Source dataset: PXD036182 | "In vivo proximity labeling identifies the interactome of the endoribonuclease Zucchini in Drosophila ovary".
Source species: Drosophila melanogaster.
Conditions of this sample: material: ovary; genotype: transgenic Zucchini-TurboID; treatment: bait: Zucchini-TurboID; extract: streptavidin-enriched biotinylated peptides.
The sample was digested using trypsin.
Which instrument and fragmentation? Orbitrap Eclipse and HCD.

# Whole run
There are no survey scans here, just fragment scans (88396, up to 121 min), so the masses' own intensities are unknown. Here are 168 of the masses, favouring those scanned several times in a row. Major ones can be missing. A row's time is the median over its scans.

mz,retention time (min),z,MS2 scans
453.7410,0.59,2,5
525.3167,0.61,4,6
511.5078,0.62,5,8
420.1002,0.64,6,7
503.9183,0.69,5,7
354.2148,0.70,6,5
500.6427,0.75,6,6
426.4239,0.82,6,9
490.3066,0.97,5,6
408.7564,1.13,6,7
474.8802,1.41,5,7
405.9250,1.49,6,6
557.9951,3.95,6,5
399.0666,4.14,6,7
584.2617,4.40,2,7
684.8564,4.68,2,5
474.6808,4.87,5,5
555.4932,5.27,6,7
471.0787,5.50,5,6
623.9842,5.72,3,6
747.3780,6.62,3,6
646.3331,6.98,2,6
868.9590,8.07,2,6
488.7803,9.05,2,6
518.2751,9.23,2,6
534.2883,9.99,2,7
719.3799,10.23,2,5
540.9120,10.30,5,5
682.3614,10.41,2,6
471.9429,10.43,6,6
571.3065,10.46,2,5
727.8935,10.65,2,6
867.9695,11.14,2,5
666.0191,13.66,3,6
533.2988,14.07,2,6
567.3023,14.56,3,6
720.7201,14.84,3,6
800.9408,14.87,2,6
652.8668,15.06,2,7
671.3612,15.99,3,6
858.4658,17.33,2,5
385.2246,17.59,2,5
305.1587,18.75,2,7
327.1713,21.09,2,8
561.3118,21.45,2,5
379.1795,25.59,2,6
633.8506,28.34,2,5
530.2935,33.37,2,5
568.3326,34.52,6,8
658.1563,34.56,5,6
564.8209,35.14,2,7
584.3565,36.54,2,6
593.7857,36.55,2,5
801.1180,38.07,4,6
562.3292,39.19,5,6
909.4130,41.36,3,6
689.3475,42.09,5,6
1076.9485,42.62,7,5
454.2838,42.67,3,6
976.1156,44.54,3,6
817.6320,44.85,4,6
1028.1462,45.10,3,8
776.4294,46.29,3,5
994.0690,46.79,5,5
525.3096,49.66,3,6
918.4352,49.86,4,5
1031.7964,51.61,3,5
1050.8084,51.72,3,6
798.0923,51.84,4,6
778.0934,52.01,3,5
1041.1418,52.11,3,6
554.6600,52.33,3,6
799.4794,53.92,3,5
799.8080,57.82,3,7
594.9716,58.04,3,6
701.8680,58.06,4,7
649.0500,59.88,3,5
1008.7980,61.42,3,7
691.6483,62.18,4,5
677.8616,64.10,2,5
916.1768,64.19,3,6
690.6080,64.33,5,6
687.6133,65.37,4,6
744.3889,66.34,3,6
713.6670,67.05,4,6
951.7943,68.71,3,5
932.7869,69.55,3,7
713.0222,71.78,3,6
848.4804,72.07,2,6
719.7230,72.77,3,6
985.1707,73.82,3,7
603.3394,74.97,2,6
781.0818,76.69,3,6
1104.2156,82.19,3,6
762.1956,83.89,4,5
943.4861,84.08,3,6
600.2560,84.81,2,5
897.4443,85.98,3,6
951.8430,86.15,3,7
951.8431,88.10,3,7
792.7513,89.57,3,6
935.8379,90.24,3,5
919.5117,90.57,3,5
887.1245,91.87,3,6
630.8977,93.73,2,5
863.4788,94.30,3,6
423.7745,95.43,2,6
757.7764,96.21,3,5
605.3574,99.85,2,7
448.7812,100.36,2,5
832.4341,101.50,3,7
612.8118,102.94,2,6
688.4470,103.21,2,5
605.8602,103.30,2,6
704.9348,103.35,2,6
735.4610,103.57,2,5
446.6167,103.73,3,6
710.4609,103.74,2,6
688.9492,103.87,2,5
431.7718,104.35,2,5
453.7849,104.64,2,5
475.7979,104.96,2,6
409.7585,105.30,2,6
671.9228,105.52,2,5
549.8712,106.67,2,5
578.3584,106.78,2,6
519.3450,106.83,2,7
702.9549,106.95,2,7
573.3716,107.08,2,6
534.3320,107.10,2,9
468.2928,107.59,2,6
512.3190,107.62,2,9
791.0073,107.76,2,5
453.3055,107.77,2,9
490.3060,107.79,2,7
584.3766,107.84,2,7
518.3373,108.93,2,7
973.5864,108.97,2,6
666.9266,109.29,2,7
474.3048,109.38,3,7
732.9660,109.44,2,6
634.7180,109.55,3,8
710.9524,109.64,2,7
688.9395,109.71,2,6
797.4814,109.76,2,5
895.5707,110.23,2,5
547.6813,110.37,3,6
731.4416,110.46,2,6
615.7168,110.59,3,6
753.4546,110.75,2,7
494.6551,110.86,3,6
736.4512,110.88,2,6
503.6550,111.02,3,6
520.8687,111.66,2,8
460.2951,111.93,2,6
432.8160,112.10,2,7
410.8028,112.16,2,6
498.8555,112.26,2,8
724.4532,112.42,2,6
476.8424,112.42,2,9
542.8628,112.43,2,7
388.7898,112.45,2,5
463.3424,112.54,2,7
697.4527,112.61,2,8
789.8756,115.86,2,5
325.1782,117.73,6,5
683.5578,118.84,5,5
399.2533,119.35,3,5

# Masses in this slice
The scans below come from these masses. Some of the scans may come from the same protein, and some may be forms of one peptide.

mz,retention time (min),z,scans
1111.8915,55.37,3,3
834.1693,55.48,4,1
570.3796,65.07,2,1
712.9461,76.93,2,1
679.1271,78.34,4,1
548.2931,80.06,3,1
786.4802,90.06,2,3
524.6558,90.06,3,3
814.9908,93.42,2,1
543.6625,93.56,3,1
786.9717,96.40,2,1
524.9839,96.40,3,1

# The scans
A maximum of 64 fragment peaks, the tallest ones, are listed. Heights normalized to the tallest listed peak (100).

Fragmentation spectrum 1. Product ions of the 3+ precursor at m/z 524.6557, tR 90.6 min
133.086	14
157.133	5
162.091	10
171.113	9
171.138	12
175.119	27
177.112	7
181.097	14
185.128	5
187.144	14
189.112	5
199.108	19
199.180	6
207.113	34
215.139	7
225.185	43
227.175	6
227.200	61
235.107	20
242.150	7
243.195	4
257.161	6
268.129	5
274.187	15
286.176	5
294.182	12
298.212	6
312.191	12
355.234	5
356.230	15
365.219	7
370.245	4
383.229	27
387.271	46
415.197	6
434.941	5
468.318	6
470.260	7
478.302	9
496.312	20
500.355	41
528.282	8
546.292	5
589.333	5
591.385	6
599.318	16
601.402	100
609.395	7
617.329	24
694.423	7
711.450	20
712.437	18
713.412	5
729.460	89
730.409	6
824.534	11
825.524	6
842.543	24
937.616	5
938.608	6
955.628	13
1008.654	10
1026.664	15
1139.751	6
Potential peptides: {"FSPTIALLQTLLVR": "99%"}
Source protein: IP19154p (CG4009-RA, B5RJI8)
Annotated peaks: y5 (601.40) | y6 (729.46) | y3 (387.27) | y4 (500.36) | a2 (207.11) | PTIA internal (383.23) | y1 (175.12) | b6 (617.33) | y7 (842.54) | PTIAL internal (496.31) | b2 (235.11) | y6-18 (711.45) | PT internal (199.11) | y6-17 (712.44) | b6-18 (599.32) | y6-18^2 (356.23) | y9 (1026.66) | y2 (274.19) | PT-18 internal (181.10) | TI-28 internal (187.14) | y8 (955.63) | PTI-18 internal (294.18) | PTI internal (312.19) | y7-18 (824.53) | y9-18 (1008.65) | PT-28 internal (171.11) | b5-18 (528.28) | LQ internal (242.15) | PTIALL internal (609.40) | TI internal (215.14) | b7 (730.41) | y7-17 (825.52) | LL-28 internal (199.18) | IAL internal (298.21) | LL internal (227.18) | y10 (1139.75) | y8-17 (938.61) | b4-18 (415.20) | y2-17 (257.16) | LLQ internal (355.23) | IA internal (185.13) | TIA internal (286.18) | a6 (589.33) | y8-18 (937.62) | b5 (546.29) | IA-28 internal (157.13) | y3-17 (370.25)

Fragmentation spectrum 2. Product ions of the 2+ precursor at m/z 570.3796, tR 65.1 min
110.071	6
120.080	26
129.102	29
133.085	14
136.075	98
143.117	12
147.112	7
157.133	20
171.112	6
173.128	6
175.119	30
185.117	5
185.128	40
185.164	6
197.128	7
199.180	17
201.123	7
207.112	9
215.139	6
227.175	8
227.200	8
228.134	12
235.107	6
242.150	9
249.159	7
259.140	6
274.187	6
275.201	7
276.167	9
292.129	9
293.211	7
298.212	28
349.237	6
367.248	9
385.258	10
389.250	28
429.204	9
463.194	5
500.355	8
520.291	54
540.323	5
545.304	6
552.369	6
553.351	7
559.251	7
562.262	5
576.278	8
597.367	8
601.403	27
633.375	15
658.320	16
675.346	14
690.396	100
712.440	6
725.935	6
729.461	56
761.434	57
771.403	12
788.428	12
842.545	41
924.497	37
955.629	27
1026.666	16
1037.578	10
Against scan 1, this peptide measures about 432.20 Da lighter. The peaks in common include scan 1's y1, y2, y4, y5, y6, y7, y8 and y9. Shifted by that mass: that scan's b6 to 185.13 (b2 here), b7 to 298.21 (b3 here).
Potential peptides: {"IALLQTLLVR": "99%"}
Source protein: IP19154p (CG4009-RA, B5RJI8)
Annotated peaks: y6 (729.46) | y7 (842.55) | b2 (185.13) | y1 (175.12) | b3 (298.21) | y8 (955.63) | y5 (601.40) | a2 (157.13) | y9 (1026.67) | y4 (500.36) | y6-17 (712.44) | y2 (274.19)

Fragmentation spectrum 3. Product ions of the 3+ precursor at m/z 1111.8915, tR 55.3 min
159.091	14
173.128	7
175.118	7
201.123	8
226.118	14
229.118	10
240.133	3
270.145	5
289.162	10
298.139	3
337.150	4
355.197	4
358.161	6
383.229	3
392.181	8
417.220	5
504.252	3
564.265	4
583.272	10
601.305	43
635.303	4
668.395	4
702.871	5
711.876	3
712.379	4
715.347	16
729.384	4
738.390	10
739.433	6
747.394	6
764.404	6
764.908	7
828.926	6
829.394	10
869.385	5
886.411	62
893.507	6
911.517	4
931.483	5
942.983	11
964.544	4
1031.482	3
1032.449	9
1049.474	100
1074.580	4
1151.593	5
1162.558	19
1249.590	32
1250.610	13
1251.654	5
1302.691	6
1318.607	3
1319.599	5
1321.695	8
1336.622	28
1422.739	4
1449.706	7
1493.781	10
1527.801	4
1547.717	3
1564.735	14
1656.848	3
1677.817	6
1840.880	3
Potential peptides: {"VEEPQPEKLTVATAYLDLSSIYGNNPSQNR": "99%"}
Source protein: IP19154p (CG4009-RA, B5RJI8)
Annotated peaks: y9 (1049.47) | y8 (886.41) | y5 (601.31) | y11 (1249.59) | y12 (1336.62) | y10 (1162.56) | y6 (715.35) | y14 (1564.74) | PQ internal (226.12) | b17^2 (942.98) | y2 (289.16) | b5 (583.27) | b14 (1493.78) | y7 (829.39) | b2 (229.12) | b14-18^2 (738.39) | y9-17 (1032.45) | a2 (201.12) | YLD internal (392.18) | b12 (1321.70) | y13 (1449.71) | y1 (175.12) | y15 (1677.82) | b14^2 (747.39) | b15^2 (828.93) | b3 (358.16) | b10 (1151.59) | y3 (417.22) | y8-17 (869.39) | b13-18^2 (702.87) | y12-17 (1319.60) | b13^2 isotope (712.38) | PEK internal (355.20) | PEKLTV internal (668.40) | b13 (1422.74) | y16 (1840.88) | b15 (1656.85) | y14-17 (1547.72) | y4 (504.25) | b13^2 (711.88) | y12-18 (1318.61)

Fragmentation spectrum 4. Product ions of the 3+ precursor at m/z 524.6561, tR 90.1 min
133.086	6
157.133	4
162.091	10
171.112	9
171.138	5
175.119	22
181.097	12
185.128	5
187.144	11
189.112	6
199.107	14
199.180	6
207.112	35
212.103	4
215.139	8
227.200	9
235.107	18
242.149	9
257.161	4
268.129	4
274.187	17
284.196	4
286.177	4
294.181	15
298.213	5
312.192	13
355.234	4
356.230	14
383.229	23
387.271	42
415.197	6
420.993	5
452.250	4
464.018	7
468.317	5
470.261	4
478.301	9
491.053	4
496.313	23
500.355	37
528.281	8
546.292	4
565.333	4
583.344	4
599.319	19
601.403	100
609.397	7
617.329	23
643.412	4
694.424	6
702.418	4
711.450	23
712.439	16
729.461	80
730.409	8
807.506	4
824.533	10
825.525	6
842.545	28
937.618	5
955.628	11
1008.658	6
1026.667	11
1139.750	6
The same precursor as scan 1. Recurring here: that scan's y3, y4, y5, y6, y7, y8, y9 and y10.
Potential peptides: {"FSPTIALLQTLLVR": "99%"}
Source protein: IP19154p (CG4009-RA, B5RJI8)
Annotated peaks: y5 (601.40) | y6 (729.46) | y3 (387.27) | y4 (500.36) | a2 (207.11) | y7 (842.55) | b6 (617.33) | y6-18 (711.45) | PTIA internal (383.23) | PTIAL internal (496.31) | y1 (175.12) | b6-18 (599.32) | b2 (235.11) | y2 (274.19) | y6-17 (712.44) | PTI-18 internal (294.18) | y6-18^2 (356.23) | PT internal (199.11) | PTI internal (312.19) | PT-18 internal (181.10) | TI-28 internal (187.14) | y8 (955.63) | y9 (1026.67) | y7-18 (824.53) | PT-28 internal (171.11) | LQ internal (242.15) | b5-18 (528.28) | b7 (730.41) | TI internal (215.14) | PTIALL internal (609.40) | b4-18 (415.20) | y9-18 (1008.66) | y10 (1139.75) | y7-17 (825.53) | y8-18 (937.62) | IA internal (185.13) | IAL internal (298.21) | y2-17 (257.16) | TIA internal (286.18) | LLQ internal (355.23) | a7 (702.42) | IA-28 internal (157.13) | b5 (546.29)

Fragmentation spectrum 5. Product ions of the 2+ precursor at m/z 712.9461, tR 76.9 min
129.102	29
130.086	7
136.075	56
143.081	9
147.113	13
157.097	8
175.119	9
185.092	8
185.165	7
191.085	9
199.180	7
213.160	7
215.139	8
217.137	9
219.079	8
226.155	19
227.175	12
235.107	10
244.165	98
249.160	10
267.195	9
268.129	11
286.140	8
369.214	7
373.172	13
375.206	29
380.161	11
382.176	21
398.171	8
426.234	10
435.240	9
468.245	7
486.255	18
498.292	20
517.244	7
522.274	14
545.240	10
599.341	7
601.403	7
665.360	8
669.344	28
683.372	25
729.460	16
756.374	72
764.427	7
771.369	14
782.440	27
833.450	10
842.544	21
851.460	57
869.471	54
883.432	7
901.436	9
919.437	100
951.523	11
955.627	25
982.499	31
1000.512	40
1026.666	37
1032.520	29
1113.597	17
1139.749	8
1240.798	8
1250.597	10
Compared with scan 1, the neutral mass is about 147.07 Da lighter. Recurring here: that scan's y1, y5, y6, y7, y8, y9 and y10.
Potential peptides: {"SPTIALLQTLLVR": "90%"}
Source protein: IP19154p (CG4009-RA, B5RJI8)
Annotated peaks: y9 (1026.67) | y8 (955.63) | y7 (842.54) | y6 (729.46) | b3-18 (268.13) | y1 (175.12) | b3 (286.14) | y10 (1139.75) | y11 (1240.80) | a2 (157.10) | b2 (185.09) | y5 (601.40)

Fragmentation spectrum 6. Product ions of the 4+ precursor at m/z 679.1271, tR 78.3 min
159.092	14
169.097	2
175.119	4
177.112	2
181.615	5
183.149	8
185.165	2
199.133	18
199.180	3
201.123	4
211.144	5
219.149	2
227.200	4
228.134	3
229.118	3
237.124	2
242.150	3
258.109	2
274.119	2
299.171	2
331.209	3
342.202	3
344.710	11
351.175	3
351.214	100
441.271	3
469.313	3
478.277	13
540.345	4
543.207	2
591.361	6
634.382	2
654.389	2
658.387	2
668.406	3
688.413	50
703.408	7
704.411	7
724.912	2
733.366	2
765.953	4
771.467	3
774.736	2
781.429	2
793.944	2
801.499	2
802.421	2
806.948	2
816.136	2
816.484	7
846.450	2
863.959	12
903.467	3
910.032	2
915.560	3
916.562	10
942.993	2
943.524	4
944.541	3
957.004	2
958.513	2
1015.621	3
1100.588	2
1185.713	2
Potential peptides: {"KINIAQFQKITYYDWLPLFVGR": "99%"}
Source protein: IP19154p (CG4009-RA, B5RJI8)
Annotated peaks: y6 (688.41) | imm W (159.09) | y4 (478.28) | b14^2 (863.96) | y6^2 (344.71) | y5 (591.36) | b5 (540.35) | y1 (175.12) | b4 (469.31) | y3 (331.21) | b6 (668.41) | b15^2 (957.00) | b11-18^2 (634.38) | TYYD internal (543.21) | y7 (801.50) | b12^2 (724.91) | NIA internal (299.17)

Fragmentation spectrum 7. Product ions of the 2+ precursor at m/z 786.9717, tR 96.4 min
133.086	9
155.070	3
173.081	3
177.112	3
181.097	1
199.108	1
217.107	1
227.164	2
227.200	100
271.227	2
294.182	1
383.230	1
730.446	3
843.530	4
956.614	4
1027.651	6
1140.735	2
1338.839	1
Relative to scan 4, the neutral mass is about 0.98 Da heavier. Moved by the same mass: that scan's y6 to 730.45, y7 to 843.53, y8 to 956.61, y9 to 1027.65, y10 to 1140.74.
Potential peptides: {"FSPTIALLQ(deam)TLLVR": "85%"}
Source protein: IP19154p (CG4009-RA, B5RJI8)
Annotated peaks: y9 (1027.65) | y8 (956.61) | y7 (843.53) | y6 (730.45) | y10 (1140.74) | y12 (1338.84)

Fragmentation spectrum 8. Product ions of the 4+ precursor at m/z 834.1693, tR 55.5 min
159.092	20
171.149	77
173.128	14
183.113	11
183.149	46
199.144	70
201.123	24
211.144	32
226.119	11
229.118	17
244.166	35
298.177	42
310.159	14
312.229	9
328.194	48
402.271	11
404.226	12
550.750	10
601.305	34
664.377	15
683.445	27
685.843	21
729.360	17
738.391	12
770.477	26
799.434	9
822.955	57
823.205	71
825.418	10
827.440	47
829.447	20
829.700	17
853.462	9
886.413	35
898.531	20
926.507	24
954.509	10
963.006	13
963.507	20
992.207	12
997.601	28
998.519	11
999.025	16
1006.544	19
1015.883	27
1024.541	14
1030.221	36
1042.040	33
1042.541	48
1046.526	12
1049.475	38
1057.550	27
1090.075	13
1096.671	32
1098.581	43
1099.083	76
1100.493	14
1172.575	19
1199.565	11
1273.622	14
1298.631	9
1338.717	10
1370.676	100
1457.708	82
The same neutral mass as scan 3, in a different charge state and at about the same time. The peaks in common include scan 3's b2, y5, y8 and y9.
Potential peptides: {"VEEPQPEKLTVATAYLDLSSIYGNNPSQNR": "60%"}
Source protein: IP19154p (CG4009-RA, B5RJI8), if the peptide is right
Annotated peaks: y9 (1049.48) | y8 (886.41) | y5 (601.31) | a2 (201.12) | b2 (229.12) | b14-18^2 (738.39)

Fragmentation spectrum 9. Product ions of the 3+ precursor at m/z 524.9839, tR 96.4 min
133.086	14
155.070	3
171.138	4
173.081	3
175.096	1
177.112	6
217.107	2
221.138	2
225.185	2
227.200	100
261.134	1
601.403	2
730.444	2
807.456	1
Potential peptides: {"FSPTIALLQ(deam)TLLVR": "60%"}
Source protein: IP19154p (CG4009-RA, B5RJI8), if the peptide is right
Annotated peaks: y6 (730.44) | y5 (601.40)

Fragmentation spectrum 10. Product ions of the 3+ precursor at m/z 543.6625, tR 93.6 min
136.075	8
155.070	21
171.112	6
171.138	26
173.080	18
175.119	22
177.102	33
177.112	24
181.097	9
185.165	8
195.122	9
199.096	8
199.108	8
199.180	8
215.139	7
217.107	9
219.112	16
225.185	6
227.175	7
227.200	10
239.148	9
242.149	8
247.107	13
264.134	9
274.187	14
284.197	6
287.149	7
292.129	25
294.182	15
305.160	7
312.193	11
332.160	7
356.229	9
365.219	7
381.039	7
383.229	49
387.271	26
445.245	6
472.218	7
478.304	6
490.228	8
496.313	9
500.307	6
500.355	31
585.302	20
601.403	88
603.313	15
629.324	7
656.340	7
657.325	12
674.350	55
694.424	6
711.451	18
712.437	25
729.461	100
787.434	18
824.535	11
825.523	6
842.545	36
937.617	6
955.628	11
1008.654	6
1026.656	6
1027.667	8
Compared with scan 4, this peptide measures about 57.02 Da heavier. The peaks in common include that scan's y2, y3, y4, y5, y6, y7, y8 and y9. Moved by the same mass: scan 4's b2 to 292.13, b5 to 603.31, b6 to 674.35, b7 to 787.43.
Potential peptides: {"(cam)-FSPTIALLQTLLVR": "55%"}
Source protein: IP19154p (CG4009-RA, B5RJI8), if the peptide is right
Annotated peaks: y6 (729.46) | y5 (601.40) | b6 (674.35) | PTIA internal (383.23) | y7 (842.55) | a1 (177.10) | y4 (500.36) | y3 (387.27) | y6-17 (712.44) | b2 (292.13) | y1 (175.12) | b5-18 (585.30) | b7 (787.43) | y6-18 (711.45) | b5 (603.31) | PTI-18 internal (294.18) | y2 (274.19) | y7-18 (824.54) | y8 (955.63) | PTI internal (312.19) | PTIAL internal (496.31) | y6-18^2 (356.23) | a2 (264.13) | PT-18 internal (181.10) | PT internal (199.11) | LQ internal (242.15) | LL-28 internal (199.18) | b4 (490.23) | b6-18 (656.34) | b4-18 (472.22) | TI internal (215.14) | LL internal (227.18) | y8-18 (937.62) | y9-18 (1008.65) | y7-17 (825.52) | y9 (1026.66) | PT-28 internal (171.11)

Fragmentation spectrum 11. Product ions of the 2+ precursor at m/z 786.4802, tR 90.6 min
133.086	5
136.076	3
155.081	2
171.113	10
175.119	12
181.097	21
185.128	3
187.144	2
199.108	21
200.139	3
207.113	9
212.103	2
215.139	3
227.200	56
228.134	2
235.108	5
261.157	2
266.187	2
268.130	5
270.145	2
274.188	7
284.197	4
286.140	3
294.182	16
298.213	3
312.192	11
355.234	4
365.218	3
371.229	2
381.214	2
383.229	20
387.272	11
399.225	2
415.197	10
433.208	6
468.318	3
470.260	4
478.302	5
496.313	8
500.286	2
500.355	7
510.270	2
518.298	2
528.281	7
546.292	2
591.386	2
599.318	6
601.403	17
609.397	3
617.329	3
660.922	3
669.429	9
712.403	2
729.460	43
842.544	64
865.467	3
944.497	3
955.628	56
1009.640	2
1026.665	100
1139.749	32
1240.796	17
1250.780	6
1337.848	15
Same neutral mass as scan 1, in a different charge state and at about the same time. Shared peaks include that scan's y3, y4, y5, y6, y7, y8, y9 and y10.
Potential peptides: {"FSPTIALLQTLLVR": "99%"}
Source protein: IP19154p (CG4009-RA, B5RJI8)
Annotated peaks: y9 (1026.67) | y7 (842.54) | y8 (955.63) | y6 (729.46) | y10 (1139.75) | PT-18 internal (181.10) | PT internal (199.11) | PTIA internal (383.23) | y5 (601.40) | y11 (1240.80) | PTI-18 internal (294.18) | y12 (1337.85) | y1 (175.12) | PTI internal (312.19) | y3 (387.27) | PT-28 internal (171.11) | b4-18 (415.20) | a2 (207.11) | y12^2 (669.43) | PTIAL internal (496.31) | b5-18 (528.28) | y2 (274.19) | y4 (500.36) | b4 (433.21) | b6-18 (599.32) | SPT-18 internal (268.13) | b2 (235.11) | LLQ internal (355.23) | b6 (617.33) | SPT internal (286.14) | PTIALL internal (609.40) | IA internal (185.13) | IAL internal (298.21) | y12-17^2 (660.92) | TI internal (215.14) | b5 (546.29) | y9-17 (1009.64) | a5 (518.30) | b7-18 (712.40) | SPTI internal (399.23) | TI-28 internal (187.14)

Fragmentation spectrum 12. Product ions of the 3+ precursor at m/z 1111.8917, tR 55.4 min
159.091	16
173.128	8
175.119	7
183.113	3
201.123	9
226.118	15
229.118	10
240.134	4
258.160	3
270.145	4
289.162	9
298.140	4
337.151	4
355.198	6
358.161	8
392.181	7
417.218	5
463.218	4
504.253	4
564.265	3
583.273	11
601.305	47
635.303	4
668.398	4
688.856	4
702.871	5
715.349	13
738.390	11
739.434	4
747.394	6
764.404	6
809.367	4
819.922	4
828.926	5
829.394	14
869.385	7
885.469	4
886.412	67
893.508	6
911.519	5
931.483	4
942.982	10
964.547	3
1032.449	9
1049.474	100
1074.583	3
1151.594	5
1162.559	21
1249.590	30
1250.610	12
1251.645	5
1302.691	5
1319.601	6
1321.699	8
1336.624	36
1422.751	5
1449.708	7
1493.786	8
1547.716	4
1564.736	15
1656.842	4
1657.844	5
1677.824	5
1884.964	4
Same precursor as scan 3 and at about the same time. Shared peaks include that scan's y8, y9, y10, y11, y12, y13, y14 and y15.
Potential peptides: {"VEEPQPEKLTVATAYLDLSSIYGNNPSQNR": "99%"}
Source protein: IP19154p (CG4009-RA, B5RJI8)
Annotated peaks: y9 (1049.47) | y8 (886.41) | y5 (601.31) | y12 (1336.62) | y11 (1249.59) | y10 (1162.56) | y14 (1564.74) | PQ internal (226.12) | y7 (829.39) | y6 (715.35) | b14-18^2 (738.39) | b5 (583.27) | b2 (229.12) | b17^2 (942.98) | a2 (201.12) | y9-17 (1032.45) | y2 (289.16) | b14 (1493.79) | b12 (1321.70) | b3 (358.16) | YLD internal (392.18) | y8-17 (869.39) | y13 (1449.71) | y1 (175.12) | y12-17 (1319.60) | PEK internal (355.20) | b14^2 (747.39) | b13-18^2 (702.87) | y3 (417.22) | y15 (1677.82) | b10 (1151.59) | b15^2 (828.93) | b15 isotope (1657.84) | b13 (1422.75) | b15-18^2 (819.92) | b15 (1656.84) | PEKLTV internal (668.40) | b7 (809.37) | b17 (1884.96) | AYLD internal (463.22) | y14-17 (1547.72) | b16^2 (885.47) | y4 (504.25)

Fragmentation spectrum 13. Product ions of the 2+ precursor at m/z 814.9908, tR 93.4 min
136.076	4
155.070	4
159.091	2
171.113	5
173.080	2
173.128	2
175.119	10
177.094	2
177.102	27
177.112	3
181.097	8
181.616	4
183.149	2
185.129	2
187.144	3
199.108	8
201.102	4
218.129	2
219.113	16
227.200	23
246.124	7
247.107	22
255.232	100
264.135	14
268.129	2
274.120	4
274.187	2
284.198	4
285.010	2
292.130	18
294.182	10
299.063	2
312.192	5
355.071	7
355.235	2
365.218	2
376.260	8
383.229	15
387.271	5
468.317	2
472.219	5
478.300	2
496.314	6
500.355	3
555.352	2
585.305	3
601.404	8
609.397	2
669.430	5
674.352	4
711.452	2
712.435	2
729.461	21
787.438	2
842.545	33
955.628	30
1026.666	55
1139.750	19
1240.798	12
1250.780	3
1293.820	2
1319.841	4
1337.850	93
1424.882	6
Relative to scan 4, the neutral mass is about 57.02 Da heavier. Recurring here: that scan's y3, y4, y5, y6, y7, y8, y9 and y10. Moved by the same mass: scan 4's b2 to 292.13, b6 to 674.35, b7 to 787.44.
Potential peptides: {"(cam)-FSPTIALLQTLLVR": "85%"}
Source protein: IP19154p (CG4009-RA, B5RJI8)
Annotated peaks: y12 (1337.85) | y9 (1026.67) | y7 (842.55) | y8 (955.63) | a1 (177.10) | y6 (729.46) | y10 (1139.75) | b2 (292.13) | PTIA internal (383.23) | a2 (264.14) | y11 (1240.80) | PTI-18 internal (294.18) | y1 (175.12) | PT internal (199.11) | PT-18 internal (181.10) | y5 (601.40) | PTIAL internal (496.31) | y13 (1424.88) | PT-28 internal (171.11) | PTI internal (312.19) | y3 (387.27) | b4-18 (472.22) | y12^2 (669.43) | y12-18 (1319.84) | b2-18 (274.12) | b6 (674.35) | b5-18 (585.31) | y4 (500.36) | y2 (274.19) | PTIALL internal (609.40) | y6-18 (711.45) | LLQ internal (355.24) | b7 (787.44) | IA internal (185.13) | y6-17 (712.44)

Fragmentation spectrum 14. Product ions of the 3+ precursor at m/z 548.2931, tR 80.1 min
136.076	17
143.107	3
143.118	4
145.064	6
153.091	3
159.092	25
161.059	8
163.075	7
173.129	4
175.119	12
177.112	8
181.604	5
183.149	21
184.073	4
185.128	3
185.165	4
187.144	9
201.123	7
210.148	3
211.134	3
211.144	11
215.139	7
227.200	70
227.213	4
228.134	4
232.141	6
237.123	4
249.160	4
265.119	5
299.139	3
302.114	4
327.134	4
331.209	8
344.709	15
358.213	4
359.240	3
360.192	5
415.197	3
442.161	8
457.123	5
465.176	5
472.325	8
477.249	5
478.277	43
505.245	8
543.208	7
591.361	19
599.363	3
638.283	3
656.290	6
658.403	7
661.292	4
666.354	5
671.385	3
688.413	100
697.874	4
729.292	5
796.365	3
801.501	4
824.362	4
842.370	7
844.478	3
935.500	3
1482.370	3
Relative to scan 6, the neutral mass is about 1070.62 Da lighter. Recurring here: scan 6's y1, y3, y4, y5, y6, y6^2 and y7.
Potential peptides: {"ITYYDWLPLFVGR": "99%"}
Source protein: IP19154p (CG4009-RA, B5RJI8)
Annotated peaks: y6 (688.41) | y4 (478.28) | imm W (159.09) | LP-28 internal (183.15) | y5 (591.36) | imm Y (136.08) | y6^2 (344.71) | y1 (175.12) | LP internal (211.14) | a2 (187.14) | YYD internal (442.16) | y3 (331.21) | b2 (215.14) | TYYD internal (543.21) | b6 (842.37) | y2 (232.14) | b5 (656.29) | TY internal (265.12) | b3-18 (360.19) | YDW internal (465.18) | PLF internal (358.21) | DW internal (302.11) | y7 (801.50) | TY-28 internal (237.12) | b6-18 (824.36) | YY internal (327.13) | YY-28 internal (299.14) | b5-18 (638.28) | y6-17 (671.39) | DWL internal (415.20)

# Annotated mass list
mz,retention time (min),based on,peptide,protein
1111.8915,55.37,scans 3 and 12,VEEPQPEKLTVATAYLDLSSIYGNNPSQNR,IP19154p (B5RJI8)
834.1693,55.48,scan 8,VEEPQPEKLTVATAYLDLSSIYGNNPSQNR (uncertain),"IP19154p (B5RJI8), if the peptide is right"
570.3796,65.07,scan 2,IALLQTLLVR,IP19154p (B5RJI8)
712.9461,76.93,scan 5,SPTIALLQTLLVR,IP19154p (B5RJI8)
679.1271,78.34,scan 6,KINIAQFQKITYYDWLPLFVGR,IP19154p (B5RJI8)
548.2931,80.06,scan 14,ITYYDWLPLFVGR,IP19154p (B5RJI8)
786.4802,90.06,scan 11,FSPTIALLQTLLVR,IP19154p (B5RJI8)
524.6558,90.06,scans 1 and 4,FSPTIALLQTLLVR,IP19154p (B5RJI8)
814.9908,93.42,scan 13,(cam)-FSPTIALLQTLLVR,IP19154p (B5RJI8)
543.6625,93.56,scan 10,(cam)-FSPTIALLQTLLVR (uncertain),"IP19154p (B5RJI8), if the peptide is right"
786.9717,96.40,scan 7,FSPTIALLQ(deam)TLLVR,IP19154p (B5RJI8)
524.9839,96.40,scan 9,FSPTIALLQ(deam)TLLVR (uncertain),"IP19154p (B5RJI8), if the peptide is right"

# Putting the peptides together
- Scans 1, 2, 3, 4, 5, 6, 7, 11, 12, 13 and 14: 6 peptides of IP19154p (CG4009-RA, B5RJI8). These scans cover residues 231-260, 307-320 and 347-368 of its 658 residues. Scans 8, 9 and 10 may belong here too.